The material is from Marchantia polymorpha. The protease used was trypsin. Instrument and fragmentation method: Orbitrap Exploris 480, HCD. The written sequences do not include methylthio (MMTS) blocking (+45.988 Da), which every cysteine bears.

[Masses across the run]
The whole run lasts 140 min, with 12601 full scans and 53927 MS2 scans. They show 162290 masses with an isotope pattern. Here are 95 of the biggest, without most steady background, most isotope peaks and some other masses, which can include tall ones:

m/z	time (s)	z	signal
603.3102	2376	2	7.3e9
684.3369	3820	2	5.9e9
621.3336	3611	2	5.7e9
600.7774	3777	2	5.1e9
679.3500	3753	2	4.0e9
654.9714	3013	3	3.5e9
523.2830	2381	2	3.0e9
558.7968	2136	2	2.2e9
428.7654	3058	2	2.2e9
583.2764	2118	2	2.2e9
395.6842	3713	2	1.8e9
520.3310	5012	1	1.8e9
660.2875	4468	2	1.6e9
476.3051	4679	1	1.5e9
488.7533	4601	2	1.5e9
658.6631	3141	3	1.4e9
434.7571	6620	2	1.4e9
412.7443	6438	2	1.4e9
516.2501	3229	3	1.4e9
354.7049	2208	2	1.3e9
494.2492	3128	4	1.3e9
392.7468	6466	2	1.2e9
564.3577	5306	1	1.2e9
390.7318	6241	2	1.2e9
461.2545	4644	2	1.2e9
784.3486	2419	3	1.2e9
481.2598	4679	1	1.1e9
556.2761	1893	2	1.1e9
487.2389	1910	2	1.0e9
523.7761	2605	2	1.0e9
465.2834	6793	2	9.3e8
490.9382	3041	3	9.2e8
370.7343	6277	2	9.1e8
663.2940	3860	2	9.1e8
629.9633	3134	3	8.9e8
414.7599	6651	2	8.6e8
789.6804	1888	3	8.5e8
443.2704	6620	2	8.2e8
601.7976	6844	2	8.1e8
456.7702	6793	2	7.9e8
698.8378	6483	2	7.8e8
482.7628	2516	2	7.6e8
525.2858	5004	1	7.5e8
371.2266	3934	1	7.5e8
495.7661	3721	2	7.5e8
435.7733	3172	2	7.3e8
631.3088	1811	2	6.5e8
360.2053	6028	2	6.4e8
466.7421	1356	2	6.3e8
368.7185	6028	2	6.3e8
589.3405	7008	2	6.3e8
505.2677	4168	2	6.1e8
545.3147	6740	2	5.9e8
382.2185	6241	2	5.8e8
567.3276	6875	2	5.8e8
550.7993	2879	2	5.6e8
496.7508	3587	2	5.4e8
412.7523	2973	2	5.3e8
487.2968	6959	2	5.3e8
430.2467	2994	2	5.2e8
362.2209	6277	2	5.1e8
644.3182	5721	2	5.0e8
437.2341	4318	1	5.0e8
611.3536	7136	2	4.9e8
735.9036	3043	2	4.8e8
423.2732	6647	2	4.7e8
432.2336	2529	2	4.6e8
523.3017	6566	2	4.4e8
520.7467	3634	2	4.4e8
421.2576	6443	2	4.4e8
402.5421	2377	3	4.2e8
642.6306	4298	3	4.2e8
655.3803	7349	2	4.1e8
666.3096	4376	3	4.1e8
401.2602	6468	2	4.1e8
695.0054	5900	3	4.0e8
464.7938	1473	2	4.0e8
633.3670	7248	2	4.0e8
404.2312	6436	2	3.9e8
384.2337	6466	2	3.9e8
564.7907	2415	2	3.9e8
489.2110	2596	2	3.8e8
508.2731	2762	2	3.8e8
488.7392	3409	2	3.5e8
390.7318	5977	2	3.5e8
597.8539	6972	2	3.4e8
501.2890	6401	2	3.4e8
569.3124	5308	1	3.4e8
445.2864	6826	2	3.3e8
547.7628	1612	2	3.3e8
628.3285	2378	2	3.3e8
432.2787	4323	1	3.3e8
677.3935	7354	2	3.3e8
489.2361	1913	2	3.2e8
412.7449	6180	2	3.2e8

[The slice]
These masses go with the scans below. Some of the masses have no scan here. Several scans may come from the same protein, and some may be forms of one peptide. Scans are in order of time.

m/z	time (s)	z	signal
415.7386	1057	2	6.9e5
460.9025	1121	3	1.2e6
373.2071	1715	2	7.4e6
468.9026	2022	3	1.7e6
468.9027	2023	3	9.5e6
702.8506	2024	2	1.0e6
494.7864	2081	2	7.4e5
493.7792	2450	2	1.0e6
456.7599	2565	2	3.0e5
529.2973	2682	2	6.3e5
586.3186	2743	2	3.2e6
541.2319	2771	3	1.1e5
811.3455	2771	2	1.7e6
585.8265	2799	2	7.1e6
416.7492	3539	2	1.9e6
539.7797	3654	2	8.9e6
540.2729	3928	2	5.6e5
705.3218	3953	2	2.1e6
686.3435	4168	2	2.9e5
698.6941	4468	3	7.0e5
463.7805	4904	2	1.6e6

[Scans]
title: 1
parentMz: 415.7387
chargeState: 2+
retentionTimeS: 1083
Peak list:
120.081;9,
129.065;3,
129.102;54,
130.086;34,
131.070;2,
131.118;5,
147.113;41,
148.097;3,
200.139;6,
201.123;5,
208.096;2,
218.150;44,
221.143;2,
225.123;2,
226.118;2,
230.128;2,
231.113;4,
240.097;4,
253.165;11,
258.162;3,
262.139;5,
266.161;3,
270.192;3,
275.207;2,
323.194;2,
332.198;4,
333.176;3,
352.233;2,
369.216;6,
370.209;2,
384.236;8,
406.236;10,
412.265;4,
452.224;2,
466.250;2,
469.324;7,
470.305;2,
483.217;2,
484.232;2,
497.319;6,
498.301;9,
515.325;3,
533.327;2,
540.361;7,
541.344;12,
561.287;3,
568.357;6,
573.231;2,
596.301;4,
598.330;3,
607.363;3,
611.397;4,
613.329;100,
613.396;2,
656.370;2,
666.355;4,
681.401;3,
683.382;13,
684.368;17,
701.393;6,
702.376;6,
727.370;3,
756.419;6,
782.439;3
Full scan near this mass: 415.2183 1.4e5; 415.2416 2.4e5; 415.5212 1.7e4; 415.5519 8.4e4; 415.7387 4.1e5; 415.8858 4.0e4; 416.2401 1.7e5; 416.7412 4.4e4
Peaks accounted for:
* 147.113 = y1+ +K
* 218.150 = y2+ +A
* 333.176 = y3+ +D
* 561.287 = y5+ +VE
* 270.192 = b2+ +LR
* 498.301 = b4+ +VE
* 613.329 = b5+ +D
* 684.368 = b6+ +A
* 129.102 = y1-H2O+
* 130.086 = y1-NH3+
* 200.139 = y2-H2O+
* 201.123 = y2-NH3+
* 253.165 = b2-NH3+
* 352.233 = b3-NH3+
* 596.301 = b5-NH3+
* 666.355 = b6-H2O+
* 470.305 = a4+
* 656.370 = a6+
Hits:
#1 LRVEDAK | very likely
Protein: RuBisCO large subunit-binding protein subunit alpha, chloroplastic (AXG93_509s1240, A0A176WBB0)
Likely co-fragmented peptide: LQQFEADHKK (3+), giving y2+ 275.207, b3+ 370.209, y3+ 412.265, y5+ 598.330, y6+ 727.370

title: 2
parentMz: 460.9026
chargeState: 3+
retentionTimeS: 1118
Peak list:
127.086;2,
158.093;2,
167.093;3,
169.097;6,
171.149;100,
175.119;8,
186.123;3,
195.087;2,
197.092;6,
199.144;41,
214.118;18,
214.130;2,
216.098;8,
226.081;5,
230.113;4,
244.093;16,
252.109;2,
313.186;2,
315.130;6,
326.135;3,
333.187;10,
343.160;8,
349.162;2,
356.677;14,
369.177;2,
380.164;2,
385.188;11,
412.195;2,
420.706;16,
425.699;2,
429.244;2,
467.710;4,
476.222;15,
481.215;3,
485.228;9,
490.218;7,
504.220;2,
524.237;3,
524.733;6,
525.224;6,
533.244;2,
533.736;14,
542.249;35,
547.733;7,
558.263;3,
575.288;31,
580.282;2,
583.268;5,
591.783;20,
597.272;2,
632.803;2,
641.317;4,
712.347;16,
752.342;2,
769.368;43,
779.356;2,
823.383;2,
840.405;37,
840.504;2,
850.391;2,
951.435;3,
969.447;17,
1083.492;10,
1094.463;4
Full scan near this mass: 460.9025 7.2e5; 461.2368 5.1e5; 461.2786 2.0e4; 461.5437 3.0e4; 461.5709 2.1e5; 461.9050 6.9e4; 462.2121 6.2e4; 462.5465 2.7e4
Peaks accounted for:
* 175.119 = y1+ +R
* 333.187 = y3+ +GT
* 575.288 = y5+ +NQ
* 712.347 = y6+ +H
* 356.677 = y6++
* 769.368 = y7+ +G
* 385.188 = y7++
* 840.405 = y8+ +A
* 420.706 = y8++
* 969.447 = y9+ +E
* 485.228 = y9++
* 1083.492 = y10+ +N
* 542.249 = y10++
* 591.783 = y11++ +V
* 641.317 = y12++ +V
* 199.144 = b2+ +VV
* 158.093 = y1-NH3+
* 558.263 = y5-NH3+
* 752.342 = y7-NH3+
* 823.383 = y8-NH3+
* 412.195 = y8-NH3++
* 951.435 = y9-H2O+
* 476.222 = y9-H2O++
* 533.244 = y10-H2O++
* 533.736 = y10-NH3++
* 583.268 = y11-NH3++
* 632.803 = y12-NH3++
* 171.149 = a2+
* 167.093 = GH-CO internal
* 186.123 = VN-CO internal
* 195.087 = GH internal
* 214.118 = VN internal
* 216.098 = NE-CO internal
* 226.081 = NE-H2O internal
* 244.093 = NE internal
* 252.109 = HN internal
* 313.186 = VVN internal
* 315.130 = NEA internal
* 343.160 = VNE internal
* 380.164 = HNQ internal
Hits:
#1 VVVNEAGHNQGTR | near certain
Protein: Agenet domain-containing protein (AXG93_3893s1370, A0A176WAB5)

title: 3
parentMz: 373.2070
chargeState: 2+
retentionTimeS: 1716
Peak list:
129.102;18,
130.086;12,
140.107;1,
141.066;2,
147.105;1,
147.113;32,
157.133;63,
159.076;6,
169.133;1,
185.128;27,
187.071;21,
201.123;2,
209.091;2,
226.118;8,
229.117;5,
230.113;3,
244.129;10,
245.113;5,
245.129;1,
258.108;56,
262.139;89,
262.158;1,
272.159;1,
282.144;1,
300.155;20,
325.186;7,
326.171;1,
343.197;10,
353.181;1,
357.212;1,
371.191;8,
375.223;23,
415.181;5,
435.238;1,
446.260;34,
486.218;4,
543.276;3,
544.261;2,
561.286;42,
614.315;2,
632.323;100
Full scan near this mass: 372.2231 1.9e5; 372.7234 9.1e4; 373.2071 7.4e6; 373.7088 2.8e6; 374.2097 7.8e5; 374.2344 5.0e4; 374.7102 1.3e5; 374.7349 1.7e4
Peaks accounted for:
* 147.113 = y1+ +K
* 262.139 = y2+ +D
* 375.223 = y3+ +I
* 446.260 = y4+ +A
* 561.286 = y5+ +D
* 632.323 = y6+ +A
* 185.128 = b2+ +IA
* 300.155 = b3+ +D
* 371.191 = b4+ +A
* 129.102 = y1-H2O+
* 130.086 = y1-NH3+
* 244.129 = y2-H2O+
* 245.113 = y2-NH3+
* 357.212 = y3-H2O+
* 543.276 = y5-H2O+
* 544.261 = y5-NH3+
* 614.315 = y6-H2O+
* 282.144 = b3-H2O+
* 353.181 = b4-H2O+
* 157.133 = a2+
* 272.159 = a3+
* 343.197 = a4+
* 159.076 = AD-CO internal
* 187.071 = AD internal
* 201.123 = ID-CO internal
* 229.117 = ID internal
* 258.108 = ADA internal
* 415.181 = DAID internal
Hits:
#1 IADAIDK | near certain
Protein: RuBisCO large subunit-binding protein subunit alpha, chloroplastic (AXG93_509s1240, A0A176WBB0)

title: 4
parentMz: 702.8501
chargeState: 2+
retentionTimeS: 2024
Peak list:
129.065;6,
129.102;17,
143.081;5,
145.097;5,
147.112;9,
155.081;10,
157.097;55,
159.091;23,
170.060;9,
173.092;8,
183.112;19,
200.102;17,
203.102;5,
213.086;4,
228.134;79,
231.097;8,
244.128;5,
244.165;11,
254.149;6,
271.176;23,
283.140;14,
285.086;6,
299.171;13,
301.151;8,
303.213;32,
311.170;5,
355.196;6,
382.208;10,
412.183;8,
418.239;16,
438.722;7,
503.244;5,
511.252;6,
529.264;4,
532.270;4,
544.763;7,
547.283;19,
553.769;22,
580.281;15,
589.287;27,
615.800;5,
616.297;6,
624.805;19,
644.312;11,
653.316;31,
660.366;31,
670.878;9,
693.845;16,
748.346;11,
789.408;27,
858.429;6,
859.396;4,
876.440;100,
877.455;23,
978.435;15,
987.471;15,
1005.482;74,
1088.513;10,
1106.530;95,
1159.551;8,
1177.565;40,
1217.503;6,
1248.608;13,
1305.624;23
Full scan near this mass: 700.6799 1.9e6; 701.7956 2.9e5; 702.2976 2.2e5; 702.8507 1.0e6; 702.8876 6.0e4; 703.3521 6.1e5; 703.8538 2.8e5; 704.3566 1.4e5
Peaks accounted for:
* 147.112 = y1+ +K
* 303.213 = y2+ +R
* 418.239 = y3+ +D
* 547.283 = y4+ +E
* 660.366 = y5+ +L
* 789.408 = y6+ +E
* 876.440 = y7+ +S
* 438.722 = y7++
* 1005.482 = y8+ +E
* 503.244 = y8++
* 1106.530 = y9+ +T
* 553.769 = y9++
* 1177.565 = y10+ +A
* 589.287 = y10++
* 1248.608 = y11+ +A
* 624.805 = y11++
* 1305.624 = y12+ +G
* 653.316 = y12++
* 157.097 = b2+ +VG
* 228.134 = b3+ +A
* 299.171 = b4+ +A
* 529.264 = b6+ +TE
* 616.297 = b7+ +S
* 1088.513 = y9-H2O+
* 544.763 = y9-H2O++
* 1159.551 = y10-H2O+
* 580.281 = y10-H2O++
* 615.800 = y11-H2O++
* 644.312 = y12-H2O++
* 382.208 = b5-H2O+
* 511.252 = b6-H2O+
* 129.102 = a2+
* 271.176 = a4+
* 693.845 = parent-H2O++
* 129.065 = GA internal
* 143.081 = AA internal
* 145.097 = AT-CO internal
* 155.081 = AT-H2O internal
* 173.092 = AT internal
* 200.102 = GAA internal
* 203.102 = TE-CO internal
* 213.086 = TE-H2O internal
* 231.097 = TE internal
* 244.128 = AAT internal
* 301.151 = GAAT internal
Hits:
#1 VGAATESELEDRK | near certain
Protein: RuBisCO large subunit-binding protein subunit alpha, chloroplastic (AXG93_509s1240, A0A176WBB0)

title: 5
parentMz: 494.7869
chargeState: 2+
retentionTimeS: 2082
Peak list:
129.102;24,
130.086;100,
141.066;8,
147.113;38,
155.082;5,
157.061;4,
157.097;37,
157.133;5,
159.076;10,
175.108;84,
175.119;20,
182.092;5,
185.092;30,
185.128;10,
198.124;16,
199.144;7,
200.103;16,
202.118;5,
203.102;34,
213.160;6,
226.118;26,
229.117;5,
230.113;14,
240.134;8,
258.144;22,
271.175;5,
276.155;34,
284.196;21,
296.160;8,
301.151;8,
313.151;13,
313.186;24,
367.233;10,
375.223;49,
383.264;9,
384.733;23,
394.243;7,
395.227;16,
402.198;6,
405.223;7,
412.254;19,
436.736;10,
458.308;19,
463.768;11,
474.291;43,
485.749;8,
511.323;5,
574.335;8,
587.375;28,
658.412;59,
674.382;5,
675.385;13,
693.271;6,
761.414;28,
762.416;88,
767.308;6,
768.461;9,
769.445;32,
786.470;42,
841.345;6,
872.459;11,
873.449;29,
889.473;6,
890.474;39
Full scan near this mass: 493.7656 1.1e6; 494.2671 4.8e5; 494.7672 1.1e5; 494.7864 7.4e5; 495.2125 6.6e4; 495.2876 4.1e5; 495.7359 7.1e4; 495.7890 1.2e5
Peaks accounted for:
* 147.113 = y1+ +K
* 276.155 = y2+ +E
* 375.223 = y3+ +V
* 474.291 = y4+ +V
* 587.375 = y5+ +I
* 658.412 = y6+ +A
* 786.470 = y7+ +Q
* 203.102 = b2+ +TT
* 402.198 = b4+ +QA
* 129.102 = y1-H2O+
* 130.086 = y1-NH3+
* 258.144 = y2-H2O+
* 768.461 = y7-H2O+
* 769.445 = y7-NH3+
* 384.733 = y7-H2O++
* 185.092 = b2-H2O+
* 313.151 = b3-H2O+
* 175.108 = a2+
* 157.133 = AI-CO internal
* 185.128 = AI internal
* 199.144 = VV internal
* 200.103 = QA internal
* 202.118 = TQ-CO internal
* 213.160 = IV internal
* 229.117 = VE internal
* 230.113 = TQ internal
* 284.196 = AIV internal
* 301.151 = TQA internal
* 313.186 = QAI internal
* 383.264 = AIVV internal
* 412.254 = QAIV internal
Hits:
#1 TTQAIVVEK | near certain
Protein: RuBisCO large subunit-binding protein subunit alpha, chloroplastic (AXG93_509s1240, A0A176WBB0)

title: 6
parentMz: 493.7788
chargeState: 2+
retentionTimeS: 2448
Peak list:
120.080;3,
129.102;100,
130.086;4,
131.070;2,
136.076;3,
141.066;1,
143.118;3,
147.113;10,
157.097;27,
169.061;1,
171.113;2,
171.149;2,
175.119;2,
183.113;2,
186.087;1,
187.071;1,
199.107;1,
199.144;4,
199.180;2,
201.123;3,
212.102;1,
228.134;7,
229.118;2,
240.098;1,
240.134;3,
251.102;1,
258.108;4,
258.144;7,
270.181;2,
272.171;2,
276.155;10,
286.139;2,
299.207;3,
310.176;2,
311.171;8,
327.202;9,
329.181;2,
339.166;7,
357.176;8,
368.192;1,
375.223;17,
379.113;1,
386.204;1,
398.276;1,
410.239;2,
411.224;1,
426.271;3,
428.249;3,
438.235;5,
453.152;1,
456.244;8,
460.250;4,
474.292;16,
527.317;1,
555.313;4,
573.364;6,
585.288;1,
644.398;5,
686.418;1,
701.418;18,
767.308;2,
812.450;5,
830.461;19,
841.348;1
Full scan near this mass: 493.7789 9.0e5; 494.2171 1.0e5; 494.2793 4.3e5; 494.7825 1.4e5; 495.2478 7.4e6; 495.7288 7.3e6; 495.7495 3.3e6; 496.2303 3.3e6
Peaks accounted for:
* 147.113 = y1+ +K
* 276.155 = y2+ +E
* 375.223 = y3+ +V
* 474.292 = y4+ +V
* 573.364 = y5+ +V
* 644.398 = y6+ +A
* 701.418 = y7+ +G
* 830.461 = y8+ +E
* 157.097 = b2+ +GV
* 286.139 = b3+ +E
* 130.086 = y1-NH3+
* 812.450 = y8-H2O+
* 129.102 = a2+
* 258.144 = a3+
* 143.118 = AV-CO internal
* 169.061 = EG-H2O internal
* 171.113 = AV internal
* 171.149 = VV-CO internal
* 187.071 = EG internal
* 199.144 = VV internal
* 201.123 = VE-CO internal
* 228.134 = GAV internal
* 229.118 = VE internal
* 240.098 = EGA-H2O internal
* 258.108 = EGA internal
* 270.181 = AVV internal
* 327.202 = GAVV internal
* 357.176 = VEGA internal
Hits:
#1 GVEGAVVVEK | near certain
Protein: RuBisCO large subunit-binding protein subunit alpha, chloroplastic (AXG93_509s1240, A0A176WBB0)

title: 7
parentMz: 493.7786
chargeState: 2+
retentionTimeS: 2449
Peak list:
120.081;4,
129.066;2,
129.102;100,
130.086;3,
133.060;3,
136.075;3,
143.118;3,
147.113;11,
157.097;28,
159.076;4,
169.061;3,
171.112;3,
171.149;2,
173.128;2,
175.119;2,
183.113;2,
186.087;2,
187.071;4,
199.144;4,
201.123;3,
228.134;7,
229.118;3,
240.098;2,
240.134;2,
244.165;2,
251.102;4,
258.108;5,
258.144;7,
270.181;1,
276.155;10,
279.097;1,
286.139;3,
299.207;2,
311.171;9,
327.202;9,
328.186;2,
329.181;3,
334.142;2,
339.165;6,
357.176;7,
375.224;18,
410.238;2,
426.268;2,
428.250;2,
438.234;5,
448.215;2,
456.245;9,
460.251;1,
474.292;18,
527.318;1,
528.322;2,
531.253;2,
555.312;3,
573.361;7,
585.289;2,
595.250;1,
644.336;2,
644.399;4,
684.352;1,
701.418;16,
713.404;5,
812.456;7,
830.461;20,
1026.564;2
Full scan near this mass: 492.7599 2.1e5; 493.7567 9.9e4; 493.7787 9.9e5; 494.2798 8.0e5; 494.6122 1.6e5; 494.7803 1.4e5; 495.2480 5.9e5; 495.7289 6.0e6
Same precursor as scan 6 and at about the same time. Recurring here: that scan's y1+, y2+, y3+, y4+, y5+, y6+, y7+ and y8+.
Peaks accounted for:
* 147.113 = y1+ +K
* 276.155 = y2+ +E
* 375.224 = y3+ +V
* 474.292 = y4+ +V
* 573.361 = y5+ +V
* 644.399 = y6+ +A
* 701.418 = y7+ +G
* 830.461 = y8+ +E
* 157.097 = b2+ +GV
* 286.139 = b3+ +E
* 130.086 = y1-NH3+
* 812.456 = y8-H2O+
* 129.102 = a2+
* 258.144 = a3+
* 129.066 = GA internal
* 143.118 = AV-CO internal
* 159.076 = EG-CO internal
* 169.061 = EG-H2O internal
* 171.112 = AV internal
* 171.149 = VV-CO internal
* 187.071 = EG internal
* 199.144 = VV internal
* 201.123 = VE-CO internal
* 228.134 = GAV internal
* 229.118 = VE internal
* 240.098 = EGA-H2O internal
* 258.108 = EGA internal
* 270.181 = AVV internal
* 327.202 = GAVV internal
* 328.186 = VVE internal
* 357.176 = VEGA internal
Hits:
#1 GVEGAVVVEK | near certain
Protein: RuBisCO large subunit-binding protein subunit alpha, chloroplastic (AXG93_509s1240, A0A176WBB0)

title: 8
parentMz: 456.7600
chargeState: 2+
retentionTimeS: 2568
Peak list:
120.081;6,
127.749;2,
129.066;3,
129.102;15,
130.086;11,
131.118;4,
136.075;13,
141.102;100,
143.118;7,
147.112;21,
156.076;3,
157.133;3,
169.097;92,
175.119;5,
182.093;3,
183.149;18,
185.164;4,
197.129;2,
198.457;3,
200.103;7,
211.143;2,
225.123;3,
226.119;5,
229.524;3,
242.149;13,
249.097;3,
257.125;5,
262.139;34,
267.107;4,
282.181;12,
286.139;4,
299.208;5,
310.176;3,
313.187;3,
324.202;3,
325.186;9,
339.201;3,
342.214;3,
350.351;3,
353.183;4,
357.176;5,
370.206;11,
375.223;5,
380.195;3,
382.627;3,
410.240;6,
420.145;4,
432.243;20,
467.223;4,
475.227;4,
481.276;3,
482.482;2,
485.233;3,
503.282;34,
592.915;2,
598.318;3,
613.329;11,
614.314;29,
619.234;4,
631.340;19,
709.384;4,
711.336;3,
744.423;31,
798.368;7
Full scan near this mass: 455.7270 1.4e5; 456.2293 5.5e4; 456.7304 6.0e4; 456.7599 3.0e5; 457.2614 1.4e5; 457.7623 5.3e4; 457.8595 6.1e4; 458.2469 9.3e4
Peaks accounted for:
* 147.112 = y1+ +K
* 262.139 = y2+ +D
* 375.223 = y3+ +I
* 432.243 = y4+ +G
* 503.282 = y5+ +A
* 631.340 = y6+ +Q
* 744.423 = y7+ +L
* 169.097 = b2+ +[Delta:H(2)C(2)]-AA
* 282.181 = b3+ +L
* 410.240 = b4+ +Q
* 481.276 = b5+ +A
* 129.102 = y1-H2O+
* 130.086 = y1-NH3+
* 613.329 = y6-H2O+
* 614.314 = y6-NH3+
* 141.102 = a2+
* 129.066 = AG internal
* 200.103 = QA internal
* 242.149 = LQ internal
* 257.125 = QAG internal
* 286.139 = GID internal
* 313.187 = ALQ internal
* 357.176 = AGID internal
* 370.206 = LQAG internal
Hits:
#1 [Delta:H(2)C(2)]-AALQAGIDK | very likely
Protein: RuBisCO large subunit-binding protein subunit alpha, chloroplastic (AXG93_509s1240, A0A176WBB0)

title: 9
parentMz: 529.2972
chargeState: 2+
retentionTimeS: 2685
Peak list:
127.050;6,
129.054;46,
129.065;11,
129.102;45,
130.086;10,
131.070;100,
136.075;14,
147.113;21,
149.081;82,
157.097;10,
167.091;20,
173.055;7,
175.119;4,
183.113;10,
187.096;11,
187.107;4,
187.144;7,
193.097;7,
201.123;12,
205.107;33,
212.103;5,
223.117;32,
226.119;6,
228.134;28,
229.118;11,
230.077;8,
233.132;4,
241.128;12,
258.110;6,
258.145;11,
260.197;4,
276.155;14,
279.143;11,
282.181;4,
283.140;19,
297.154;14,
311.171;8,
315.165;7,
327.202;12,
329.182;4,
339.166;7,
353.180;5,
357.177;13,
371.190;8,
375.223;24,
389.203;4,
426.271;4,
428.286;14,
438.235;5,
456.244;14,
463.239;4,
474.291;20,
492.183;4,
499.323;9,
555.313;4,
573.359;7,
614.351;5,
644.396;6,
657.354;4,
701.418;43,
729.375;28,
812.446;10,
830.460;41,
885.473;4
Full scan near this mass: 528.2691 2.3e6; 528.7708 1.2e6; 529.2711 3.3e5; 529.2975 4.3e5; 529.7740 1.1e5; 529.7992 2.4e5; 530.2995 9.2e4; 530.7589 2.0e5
Relative to scan 6, this peptide measures about 71.04 Da heavier. Shared peaks include scan 6's y1+, y2+, y3+, y4+, y5+, y6+, y7+ and y8+. Moved by the same mass: that scan's b2+ to 228.134 (b3+ here), b3+ to 357.177 (b4+ here).
Peaks accounted for:
* 147.113 = y1+ +K
* 276.155 = y2+ +E
* 375.223 = y3+ +V
* 474.291 = y4+ +V
* 573.359 = y5+ +V
* 644.396 = y6+ +A
* 701.418 = y7+ +G
* 830.460 = y8+ +E
* 129.065 = b2+ +AG
* 228.134 = b3+ +V
* 357.177 = b4+ +E
* 129.102 = y1-H2O+
* 130.086 = y1-NH3+
* 258.145 = y2-H2O+
* 812.446 = y8-H2O+
* 339.166 = b4-H2O+
* 329.182 = a4+
* 258.110 = EGA internal
* 327.202 = GAVV internal
Hits:
#1 AGVEGAVVVEK | near certain
Protein: RuBisCO large subunit-binding protein subunit alpha, chloroplastic (AXG93_509s1240, A0A176WBB0)

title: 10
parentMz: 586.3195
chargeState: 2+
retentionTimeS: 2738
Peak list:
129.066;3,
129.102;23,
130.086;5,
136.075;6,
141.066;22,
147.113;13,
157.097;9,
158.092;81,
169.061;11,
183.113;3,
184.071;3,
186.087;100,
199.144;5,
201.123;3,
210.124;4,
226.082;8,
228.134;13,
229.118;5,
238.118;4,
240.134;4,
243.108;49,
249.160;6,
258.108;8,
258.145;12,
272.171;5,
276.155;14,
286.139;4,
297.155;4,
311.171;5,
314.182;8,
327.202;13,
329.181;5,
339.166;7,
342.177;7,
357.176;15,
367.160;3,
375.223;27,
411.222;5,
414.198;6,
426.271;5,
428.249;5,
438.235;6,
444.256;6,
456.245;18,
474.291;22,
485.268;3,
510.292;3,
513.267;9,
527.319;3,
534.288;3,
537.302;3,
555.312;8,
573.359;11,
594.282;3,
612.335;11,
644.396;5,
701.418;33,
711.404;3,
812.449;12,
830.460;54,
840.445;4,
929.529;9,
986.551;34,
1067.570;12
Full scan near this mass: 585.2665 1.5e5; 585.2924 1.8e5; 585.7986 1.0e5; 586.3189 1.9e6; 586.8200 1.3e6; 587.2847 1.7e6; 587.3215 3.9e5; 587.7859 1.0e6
Against scan 9, this peptide measures about 114.04 Da heavier. Shared peaks include scan 9's y1+, y2+, y3+, y4+, y5+, y6+, y7+ and y8+. Moved by the same mass: scan 9's b2+ to 243.108 (b3+ here), b3+ to 342.177 (b4+ here).
Peaks accounted for:
* 147.113 = y1+ +K
* 276.155 = y2+ +E
* 375.223 = y3+ +V
* 474.291 = y4+ +V
* 573.359 = y5+ +V
* 644.396 = y6+ +A
* 701.418 = y7+ +G
* 830.460 = y8+ +E
* 929.529 = y9+ +V
* 986.551 = y10+ +G
* 186.087 = b2+ +NA
* 243.108 = b3+ +G
* 342.177 = b4+ +V
* 129.102 = y1-H2O+
* 130.086 = y1-NH3+
* 258.145 = y2-H2O+
* 812.449 = y8-H2O+
* 485.268 = y10-NH3++
* 169.061 = b2-NH3+
* 226.082 = b3-NH3+
* 158.092 = a2+
* 314.182 = a4+
* 129.066 = AG internal
* 157.097 = GV internal
* 199.144 = VV internal
* 201.123 = VE-CO internal
* 228.134 = AGV internal
* 229.118 = VE internal
* 258.108 = EGA internal
* 286.139 = GVE internal
* 327.202 = GAVV internal
* 357.176 = AGVE internal
Hits:
#1 NAGVEGAVVVEK | near certain
Protein: RuBisCO large subunit-binding protein subunit alpha, chloroplastic (AXG93_509s1240, A0A176WBB0)

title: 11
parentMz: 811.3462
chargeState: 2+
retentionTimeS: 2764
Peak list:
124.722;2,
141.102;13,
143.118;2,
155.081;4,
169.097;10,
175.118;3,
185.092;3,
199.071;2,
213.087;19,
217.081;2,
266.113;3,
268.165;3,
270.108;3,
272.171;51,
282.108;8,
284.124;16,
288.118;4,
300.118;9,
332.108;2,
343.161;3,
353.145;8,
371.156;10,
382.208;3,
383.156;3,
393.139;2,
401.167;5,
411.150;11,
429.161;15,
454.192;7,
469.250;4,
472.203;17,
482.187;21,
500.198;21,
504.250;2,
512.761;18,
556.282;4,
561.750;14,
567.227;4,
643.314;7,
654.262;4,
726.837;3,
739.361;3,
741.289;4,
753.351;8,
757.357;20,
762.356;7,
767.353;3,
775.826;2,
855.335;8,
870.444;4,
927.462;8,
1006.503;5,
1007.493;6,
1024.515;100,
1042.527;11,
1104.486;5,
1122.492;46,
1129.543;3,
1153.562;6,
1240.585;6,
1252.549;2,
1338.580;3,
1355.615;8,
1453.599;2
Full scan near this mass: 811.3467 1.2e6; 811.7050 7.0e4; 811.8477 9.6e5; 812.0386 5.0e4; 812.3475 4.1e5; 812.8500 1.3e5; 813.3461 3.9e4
Peaks accounted for:
* 175.118 = y1+ +R
* 272.171 = y2+ +P
* 567.227 = y5+ +GAS[Phospho]
* 741.289 = y7+ +SS
* 855.335 = y8+ +N
* 1122.492 = y11+ +PGI
* 561.750 = y11++
* 1453.599 = y14+ +DSE
* 775.826 = y15++ +P
* 169.097 = b2+ +AP
* 284.124 = b3+ +D
* 371.156 = b4+ +S
* 500.198 = b5+ +E
* 767.353 = b8+ +PGI
* 469.250 = y5-H3PO4+
* 556.282 = y6-H3PO4+
* 643.314 = y7-H3PO4+
* 757.357 = y8-H3PO4+
* 870.444 = y9-H3PO4+
* 927.462 = y10-H3PO4+
* 1024.515 = y11-H3PO4+
* 1104.486 = y11-H2O+
* 512.761 = y11-H3PO4++
* 1153.562 = y12-H3PO4+
* 1240.585 = y13-H3PO4+
* 1355.615 = y14-H3PO4+
* 726.837 = y15-H3PO4++
* 266.113 = b3-H2O+
* 353.145 = b4-H2O+
* 482.187 = b5-H2O+
* 1252.549 = b14-H3PO4+
* 141.102 = a2+
* 343.161 = a4+
* 472.203 = a5+
* 739.361 = a8+
* 762.356 = parent-H3PO4++
* 155.081 = PG internal
* 185.092 = PD-CO internal
* 199.071 = SE-H2O internal
* 213.087 = PD internal
* 217.081 = SE internal
* 268.165 = PGI internal
* 282.108 = PDS-H2O internal
* 300.118 = PDS internal
* 332.108 = DSE internal
* 382.208 = PGIN internal
* 429.161 = PDSE internal
Hits:
#1 APDSEPGINSSGAS[Phospho]PR | near certain
Protein: Agenet domain-containing protein (AXG93_3893s1370, A0A176WAB5)

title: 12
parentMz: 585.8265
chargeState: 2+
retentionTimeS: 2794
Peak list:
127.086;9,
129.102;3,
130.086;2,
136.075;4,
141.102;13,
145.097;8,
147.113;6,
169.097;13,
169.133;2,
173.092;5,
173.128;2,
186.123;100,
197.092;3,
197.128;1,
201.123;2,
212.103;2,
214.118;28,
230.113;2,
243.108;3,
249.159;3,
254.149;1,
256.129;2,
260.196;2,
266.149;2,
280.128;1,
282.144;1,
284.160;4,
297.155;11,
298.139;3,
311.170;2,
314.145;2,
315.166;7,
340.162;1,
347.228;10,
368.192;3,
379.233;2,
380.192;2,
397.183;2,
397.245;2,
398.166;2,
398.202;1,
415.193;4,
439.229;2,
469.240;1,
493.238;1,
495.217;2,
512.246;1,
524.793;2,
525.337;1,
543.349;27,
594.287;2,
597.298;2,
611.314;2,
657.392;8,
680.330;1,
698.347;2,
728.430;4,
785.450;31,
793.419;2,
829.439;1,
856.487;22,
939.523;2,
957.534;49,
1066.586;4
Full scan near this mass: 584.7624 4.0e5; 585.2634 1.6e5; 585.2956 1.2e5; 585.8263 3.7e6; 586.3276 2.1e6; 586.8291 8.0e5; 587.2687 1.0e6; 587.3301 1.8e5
Peaks accounted for:
* 147.113 = y1+ +K
* 260.196 = y2+ +I
* 347.228 = y3+ +S
* 543.349 = y5+ +PV
* 657.392 = y6+ +N
* 728.430 = y7+ +A
* 785.450 = y8+ +G
* 856.487 = y9+ +A
* 957.534 = y10+ +T
* 214.118 = b2+ +NV
* 315.166 = b3+ +T
* 129.102 = y1-H2O+
* 130.086 = y1-NH3+
* 525.337 = y5-H2O+
* 939.523 = y10-H2O+
* 197.092 = b2-NH3+
* 297.155 = b3-H2O+
* 298.139 = b3-NH3+
* 368.192 = b4-H2O+
* 186.123 = a2+
* 145.097 = TA-CO internal
* 169.133 = PV-CO internal
* 173.092 = TA internal
* 173.128 = VT-CO internal
* 197.128 = PV internal
* 201.123 = VT internal
* 212.103 = NP internal
* 230.113 = TAG internal
* 243.108 = GAN internal
* 266.149 = PVS-H2O internal
* 284.160 = PVS internal
* 311.170 = NPV internal
* 314.145 = AGAN internal
* 340.162 = GANP internal
* 397.245 = PVSI internal
* 398.202 = NPVS internal
Hits:
#1 NVTAGANPVSIK | near certain
Protein: RuBisCO large subunit-binding protein subunit alpha, chloroplastic (AXG93_509s1240, A0A176WBB0)

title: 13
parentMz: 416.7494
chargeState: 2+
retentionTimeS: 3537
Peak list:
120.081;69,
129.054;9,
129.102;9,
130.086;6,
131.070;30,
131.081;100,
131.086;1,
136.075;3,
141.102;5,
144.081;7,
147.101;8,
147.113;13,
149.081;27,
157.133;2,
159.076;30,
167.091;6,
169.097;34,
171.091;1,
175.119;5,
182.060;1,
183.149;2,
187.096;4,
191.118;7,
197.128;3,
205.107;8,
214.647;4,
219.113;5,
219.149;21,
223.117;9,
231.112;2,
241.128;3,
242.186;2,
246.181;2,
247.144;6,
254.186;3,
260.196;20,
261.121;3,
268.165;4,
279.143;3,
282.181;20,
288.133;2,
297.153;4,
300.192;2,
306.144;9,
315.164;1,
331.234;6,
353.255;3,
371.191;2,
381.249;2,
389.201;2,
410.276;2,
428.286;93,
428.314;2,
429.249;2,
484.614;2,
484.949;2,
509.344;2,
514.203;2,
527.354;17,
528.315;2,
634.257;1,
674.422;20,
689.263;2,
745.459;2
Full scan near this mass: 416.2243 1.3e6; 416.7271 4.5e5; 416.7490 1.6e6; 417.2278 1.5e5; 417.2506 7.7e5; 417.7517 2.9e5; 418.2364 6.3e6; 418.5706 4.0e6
Peaks accounted for:
* 147.113 = y1+ +K
* 260.196 = y2+ +I
* 331.234 = y3+ +A
* 428.286 = y4+ +P
* 214.647 = y4++
* 527.354 = y5+ +V
* 674.422 = y6+ +F
* 745.459 = y7+ +A
* 159.076 = b2+ +SA
* 306.144 = b3+ +F
* 129.102 = y1-H2O+
* 130.086 = y1-NH3+
* 242.186 = y2-H2O+
* 410.276 = y4-H2O+
* 288.133 = b3-H2O+
* 131.081 = a2+
* 141.102 = PA-CO internal
* 169.097 = PA internal
* 191.118 = AF-CO internal
* 197.128 = VP internal
* 219.113 = AF internal
* 219.149 = FV-CO internal
* 247.144 = FV internal
* 268.165 = VPA internal
* 282.181 = PAI internal
* 381.249 = VPAI internal
* 120.081 = imm. F
Hits:
#1 SAFVPAIK | near certain
Protein: RuBisCO large subunit-binding protein subunit alpha, chloroplastic (AXG93_509s1240, A0A176WBB0)

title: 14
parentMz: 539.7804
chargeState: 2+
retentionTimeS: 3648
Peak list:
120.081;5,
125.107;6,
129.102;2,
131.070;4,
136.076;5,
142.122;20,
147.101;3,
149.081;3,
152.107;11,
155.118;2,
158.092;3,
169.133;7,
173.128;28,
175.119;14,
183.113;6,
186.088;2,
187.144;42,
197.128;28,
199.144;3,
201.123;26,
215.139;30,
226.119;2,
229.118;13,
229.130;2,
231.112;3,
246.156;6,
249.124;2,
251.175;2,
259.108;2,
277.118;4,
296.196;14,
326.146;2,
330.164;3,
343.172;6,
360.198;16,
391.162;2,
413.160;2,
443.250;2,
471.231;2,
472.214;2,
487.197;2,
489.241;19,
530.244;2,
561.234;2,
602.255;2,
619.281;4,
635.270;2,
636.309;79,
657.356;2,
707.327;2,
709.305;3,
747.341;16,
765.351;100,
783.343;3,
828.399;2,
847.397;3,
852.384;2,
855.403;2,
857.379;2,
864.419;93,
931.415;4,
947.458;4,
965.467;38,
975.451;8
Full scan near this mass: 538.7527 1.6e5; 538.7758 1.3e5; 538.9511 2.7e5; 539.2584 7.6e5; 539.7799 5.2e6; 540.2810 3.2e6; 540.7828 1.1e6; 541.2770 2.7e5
Peaks accounted for:
* 175.119 = y1+ +R
* 246.156 = y2+ +A
* 360.198 = y3+ +N
* 489.241 = y4+ +E
* 636.309 = y5+ +F
* 765.351 = y6+ +E
* 864.419 = y7+ +V
* 965.467 = y8+ +T
* 215.139 = b2+ +LT
* 443.250 = b4+ +VE
* 158.092 = y1-NH3+
* 229.130 = y2-NH3+
* 343.172 = y3-NH3+
* 471.231 = y4-H2O+
* 472.214 = y4-NH3+
* 619.281 = y5-NH3+
* 747.341 = y6-H2O+
* 847.397 = y7-NH3+
* 947.458 = y8-H2O+
* 197.128 = b2-H2O+
* 296.196 = b3-H2O+
* 187.144 = a2+
* 173.128 = TV-CO internal
* 183.113 = TV-H2O internal
* 186.088 = NA internal
* 201.123 = TV internal
* 229.118 = VE internal
* 249.124 = EF-CO internal
* 259.108 = EF-H2O internal
* 277.118 = EF internal
* 330.164 = TVE internal
* 391.162 = FEN internal
* 120.081 = imm. F
Hits:
#1 LTVEFENAR | near certain
Protein: RuBisCO large subunit-binding protein subunit alpha, chloroplastic (AXG93_509s1240, A0A176WBB0)

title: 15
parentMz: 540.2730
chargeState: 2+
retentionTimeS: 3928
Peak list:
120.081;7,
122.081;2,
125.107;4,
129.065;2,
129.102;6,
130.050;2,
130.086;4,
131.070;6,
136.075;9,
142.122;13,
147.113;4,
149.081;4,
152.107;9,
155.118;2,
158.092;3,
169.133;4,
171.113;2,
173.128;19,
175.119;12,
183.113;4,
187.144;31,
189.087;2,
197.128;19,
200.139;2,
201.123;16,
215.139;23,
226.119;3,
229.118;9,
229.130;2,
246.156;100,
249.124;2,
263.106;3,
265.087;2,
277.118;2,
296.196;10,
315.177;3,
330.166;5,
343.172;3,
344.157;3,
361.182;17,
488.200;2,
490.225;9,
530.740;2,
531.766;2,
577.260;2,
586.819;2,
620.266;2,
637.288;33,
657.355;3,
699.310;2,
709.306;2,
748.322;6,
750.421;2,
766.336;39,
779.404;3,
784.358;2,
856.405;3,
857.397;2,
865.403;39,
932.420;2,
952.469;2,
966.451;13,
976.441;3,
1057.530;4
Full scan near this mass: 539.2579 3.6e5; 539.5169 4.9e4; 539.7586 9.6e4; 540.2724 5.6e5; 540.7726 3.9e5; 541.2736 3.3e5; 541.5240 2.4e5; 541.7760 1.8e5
Compared with scan 14, this peptide measures about 0.99 Da heavier. Recurring here: that scan's b2+, y1+ and y2+. Moved by the same mass: scan 14's y3+ to 361.182, y4+ to 490.225, y5+ to 637.288, y6+ to 766.336, y7+ to 865.403.
Peaks accounted for:
* 175.119 = y1+ +R
* 246.156 = y2+ +A
* 361.182 = y3+ +N[Deamidated]
* 490.225 = y4+ +E
* 637.288 = y5+ +F
* 766.336 = y6+ +E
* 865.403 = y7+ +V
* 966.451 = y8+ +T
* 215.139 = b2+ +LT
* 158.092 = y1-NH3+
* 229.130 = y2-NH3+
* 343.172 = y3-H2O+
* 344.157 = y3-NH3+
* 620.266 = y5-NH3+
* 748.322 = y6-H2O+
* 197.128 = b2-H2O+
* 296.196 = b3-H2O+
* 187.144 = a2+
* 173.128 = TV-CO internal
* 183.113 = TV-H2O internal
* 201.123 = TV internal
* 229.118 = VE internal
* 249.124 = EF-CO internal
* 277.118 = EF internal
* 330.166 = TVE internal
* 120.081 = imm. F
Hits:
#1 LTVEFEN[Deamidated]AR | near certain
Protein: RuBisCO large subunit-binding protein subunit alpha, chloroplastic (AXG93_509s1240, A0A176WBB0)

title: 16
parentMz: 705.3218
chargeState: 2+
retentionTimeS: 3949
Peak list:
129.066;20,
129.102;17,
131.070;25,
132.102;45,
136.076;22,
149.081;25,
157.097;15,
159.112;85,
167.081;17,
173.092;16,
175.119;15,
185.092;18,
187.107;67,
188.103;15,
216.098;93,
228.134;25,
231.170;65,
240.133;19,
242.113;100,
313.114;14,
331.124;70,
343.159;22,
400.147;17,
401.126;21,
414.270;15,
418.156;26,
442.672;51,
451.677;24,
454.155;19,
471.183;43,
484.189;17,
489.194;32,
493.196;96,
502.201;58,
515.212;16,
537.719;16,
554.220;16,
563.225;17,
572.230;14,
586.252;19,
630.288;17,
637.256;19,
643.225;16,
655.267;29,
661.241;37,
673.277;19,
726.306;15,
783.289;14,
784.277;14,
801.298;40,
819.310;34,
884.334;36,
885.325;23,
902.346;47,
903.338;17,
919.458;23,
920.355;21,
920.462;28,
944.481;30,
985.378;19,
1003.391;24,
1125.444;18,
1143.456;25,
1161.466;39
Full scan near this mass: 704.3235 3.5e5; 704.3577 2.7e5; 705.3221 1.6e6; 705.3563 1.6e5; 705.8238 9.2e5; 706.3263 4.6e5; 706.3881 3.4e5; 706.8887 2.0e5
Peaks accounted for:
* 132.102 = y1+ +L
* 231.170 = y2+ +V
* 216.098 = b2+ +TN
* 331.124 = b3+ +D
* 418.156 = b4+ +S
* 489.194 = b5+ +A
* 661.241 = b7+ +GD
* 819.310 = b9+ +GT
* 920.355 = b10+ +T
* 313.114 = b3-H2O+
* 400.147 = b4-H2O+
* 401.126 = b4-NH3+
* 471.183 = b5-H2O+
* 643.225 = b7-H2O+
* 801.298 = b9-H2O+
* 902.346 = b10-H2O+
* 903.338 = b10-NH3+
* 1003.391 = b11-H2O+
* 1161.466 = b13-H2O+
* 188.103 = a2+
Hits:
#1 TNDSAGDGTTTASVL | near certain
Protein: RuBisCO large subunit-binding protein subunit alpha, chloroplastic (AXG93_509s1240, A0A176WBB0)

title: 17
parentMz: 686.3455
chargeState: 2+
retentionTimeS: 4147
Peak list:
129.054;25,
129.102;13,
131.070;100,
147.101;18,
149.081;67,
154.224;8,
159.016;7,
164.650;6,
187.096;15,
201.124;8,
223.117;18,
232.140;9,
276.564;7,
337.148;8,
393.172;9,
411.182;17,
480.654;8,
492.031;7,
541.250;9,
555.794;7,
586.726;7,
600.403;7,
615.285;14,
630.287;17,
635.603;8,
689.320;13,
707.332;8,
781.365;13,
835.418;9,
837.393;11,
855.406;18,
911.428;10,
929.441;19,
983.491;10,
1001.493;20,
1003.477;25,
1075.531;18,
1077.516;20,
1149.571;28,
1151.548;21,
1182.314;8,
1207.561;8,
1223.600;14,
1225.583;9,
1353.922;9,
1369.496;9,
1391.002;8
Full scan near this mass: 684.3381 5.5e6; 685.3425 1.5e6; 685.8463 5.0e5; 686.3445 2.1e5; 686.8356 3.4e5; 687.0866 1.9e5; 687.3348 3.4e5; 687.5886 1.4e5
Peaks accounted for: none
Hits: no reliable match

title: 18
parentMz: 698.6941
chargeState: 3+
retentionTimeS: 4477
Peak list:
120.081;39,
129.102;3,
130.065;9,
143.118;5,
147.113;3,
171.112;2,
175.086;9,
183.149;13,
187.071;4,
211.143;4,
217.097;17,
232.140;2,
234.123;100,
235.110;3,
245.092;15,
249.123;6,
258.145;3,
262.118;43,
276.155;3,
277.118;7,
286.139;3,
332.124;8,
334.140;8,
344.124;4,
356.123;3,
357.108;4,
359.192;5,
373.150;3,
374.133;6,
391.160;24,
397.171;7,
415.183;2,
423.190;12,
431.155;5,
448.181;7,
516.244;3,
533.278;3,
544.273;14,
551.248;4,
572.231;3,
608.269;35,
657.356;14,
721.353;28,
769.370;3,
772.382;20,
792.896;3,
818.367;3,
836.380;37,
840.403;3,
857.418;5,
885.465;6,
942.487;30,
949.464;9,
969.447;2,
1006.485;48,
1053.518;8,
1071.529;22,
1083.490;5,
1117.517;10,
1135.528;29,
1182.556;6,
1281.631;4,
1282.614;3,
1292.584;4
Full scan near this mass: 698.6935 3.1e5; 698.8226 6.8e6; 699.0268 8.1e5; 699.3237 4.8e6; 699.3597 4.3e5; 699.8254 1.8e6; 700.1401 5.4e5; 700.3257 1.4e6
Relative to scan 2, the neutral mass is about 713.37 Da heavier. Recurring here: scan 2's y7+, y8+, y9+ and y10+.
Peaks accounted for:
* 769.370 = y7+
* 840.403 = y8+ +A
* 969.447 = y9+ +E
* 1083.490 = y10+ +N
* 1182.556 = y11+ +V
* 1281.631 = y12+ +V
* 792.896 = y15++ +GFV
* 857.418 = y16++ +E
* 171.112 = b2+ +VA
* 143.118 = a2+
* 120.081 = imm. F
Hits:
#1 VAPIEGFVVVNEAGHNQGTR | very likely
Protein: Agenet domain-containing protein (AXG93_3893s1370, A0A176WAB5)
Likely co-fragmented peptide: NFEGLDLGQM[Oxidation]EK (2+), giving y1+ 147.113, b2+ 262.118, y2+ 276.155, b3+ 391.160, y3+ 423.190, b4+ 448.181, y4+ 551.248, y5+ 608.269, y6+ 721.353, y7+ 836.380, y8+ 949.464, y9+ 1006.485, y10+ 1135.528

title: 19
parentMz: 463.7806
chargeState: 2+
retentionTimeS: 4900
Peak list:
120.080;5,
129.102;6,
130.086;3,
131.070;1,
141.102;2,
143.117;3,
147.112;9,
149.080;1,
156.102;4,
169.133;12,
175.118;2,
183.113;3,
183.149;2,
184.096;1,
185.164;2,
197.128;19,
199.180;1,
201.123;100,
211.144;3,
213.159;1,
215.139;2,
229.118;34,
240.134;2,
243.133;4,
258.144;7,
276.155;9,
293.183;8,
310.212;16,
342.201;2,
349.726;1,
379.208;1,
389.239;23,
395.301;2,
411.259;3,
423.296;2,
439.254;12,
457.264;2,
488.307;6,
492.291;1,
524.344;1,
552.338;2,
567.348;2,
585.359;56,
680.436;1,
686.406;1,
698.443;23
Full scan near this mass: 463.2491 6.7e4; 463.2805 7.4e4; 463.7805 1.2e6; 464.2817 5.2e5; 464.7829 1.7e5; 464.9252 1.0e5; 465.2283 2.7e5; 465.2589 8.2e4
Peaks accounted for:
* 147.112 = y1+ +K
* 276.155 = y2+ +E
* 389.239 = y3+ +L
* 488.307 = y4+ +V
* 585.359 = y5+ +P
* 293.183 = y5++
* 698.443 = y6+ +I
* 349.726 = y6++
* 229.118 = b2+ +DI
* 342.201 = b3+ +I
* 439.254 = b4+ +P
* 129.102 = y1-H2O+
* 130.086 = y1-NH3+
* 258.144 = y2-H2O+
* 567.348 = y5-H2O+
* 680.436 = y6-H2O+
* 201.123 = a2+
* 411.259 = a4+
* 169.133 = PV-CO internal
* 183.149 = IP-CO internal
* 185.164 = VL-CO internal
* 197.128 = PV internal
* 211.144 = IP internal
* 213.159 = VL internal
* 215.139 = LE-CO internal
* 243.133 = LE internal
* 310.212 = IPV internal
* 423.296 = IIPV internal
Hits:
#1 DIIPVLEK | near certain
Protein: RuBisCO large subunit-binding protein subunit alpha, chloroplastic (AXG93_509s1240, A0A176WBB0)

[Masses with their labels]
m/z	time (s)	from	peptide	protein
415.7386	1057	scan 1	LRVEDAK	RuBisCO large subunit-binding protein subunit alpha, chloroplastic (A0A176WBB0)
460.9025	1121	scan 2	VVVNEAGHNQGTR	Agenet domain-containing protein (A0A176WAB5)
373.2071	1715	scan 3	IADAIDK	RuBisCO large subunit-binding protein subunit alpha, chloroplastic (A0A176WBB0)
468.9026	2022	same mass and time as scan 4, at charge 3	VGAATESELEDRK	RuBisCO large subunit-binding protein subunit alpha, chloroplastic (A0A176WBB0)
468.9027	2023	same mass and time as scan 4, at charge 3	VGAATESELEDRK	RuBisCO large subunit-binding protein subunit alpha, chloroplastic (A0A176WBB0)
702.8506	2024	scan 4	VGAATESELEDRK	RuBisCO large subunit-binding protein subunit alpha, chloroplastic (A0A176WBB0)
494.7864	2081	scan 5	TTQAIVVEK	RuBisCO large subunit-binding protein subunit alpha, chloroplastic (A0A176WBB0)
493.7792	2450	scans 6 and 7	GVEGAVVVEK	RuBisCO large subunit-binding protein subunit alpha, chloroplastic (A0A176WBB0)
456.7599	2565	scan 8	[Delta:H(2)C(2)]-AALQAGIDK	RuBisCO large subunit-binding protein subunit alpha, chloroplastic (A0A176WBB0)
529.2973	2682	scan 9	AGVEGAVVVEK	RuBisCO large subunit-binding protein subunit alpha, chloroplastic (A0A176WBB0)
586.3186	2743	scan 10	NAGVEGAVVVEK	RuBisCO large subunit-binding protein subunit alpha, chloroplastic (A0A176WBB0)
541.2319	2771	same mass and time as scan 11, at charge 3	APDSEPGINSSGAS[Phospho]PR	Agenet domain-containing protein (A0A176WAB5)
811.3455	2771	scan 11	APDSEPGINSSGAS[Phospho]PR	Agenet domain-containing protein (A0A176WAB5)
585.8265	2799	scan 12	NVTAGANPVSIK	RuBisCO large subunit-binding protein subunit alpha, chloroplastic (A0A176WBB0)
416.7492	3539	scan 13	SAFVPAIK	RuBisCO large subunit-binding protein subunit alpha, chloroplastic (A0A176WBB0)
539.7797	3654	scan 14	LTVEFENAR	RuBisCO large subunit-binding protein subunit alpha, chloroplastic (A0A176WBB0)
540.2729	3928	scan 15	LTVEFEN[Deamidated]AR	RuBisCO large subunit-binding protein subunit alpha, chloroplastic (A0A176WBB0)
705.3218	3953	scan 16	TNDSAGDGTTTASVL	RuBisCO large subunit-binding protein subunit alpha, chloroplastic (A0A176WBB0)
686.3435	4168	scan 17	unknown	-
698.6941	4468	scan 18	VAPIEGFVVVNEAGHNQGTR	Agenet domain-containing protein (A0A176WAB5)
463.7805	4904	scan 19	DIIPVLEK	RuBisCO large subunit-binding protein subunit alpha, chloroplastic (A0A176WBB0)

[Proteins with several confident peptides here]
- Scans 1, 3, 4, 5, 6, 7, 8, 9, 10, 12, 13, 14, 15, 16 and 19: 13 peptides of RuBisCO large subunit-binding protein subunit alpha, chloroplastic (AXG93_509s1240, A0A176WBB0). These scans cover residues 78-86, 144-158, 169-180, 225-231, 274-282, 295-302, 444-463, 486-493, 522-533 and 581-589 of its 605 residues.
- Scans 2, 11 and 18: 3 peptides of Agenet domain-containing protein (AXG93_3893s1370, A0A176WAB5). These scans cover residues 162-197 of its 1082 residues.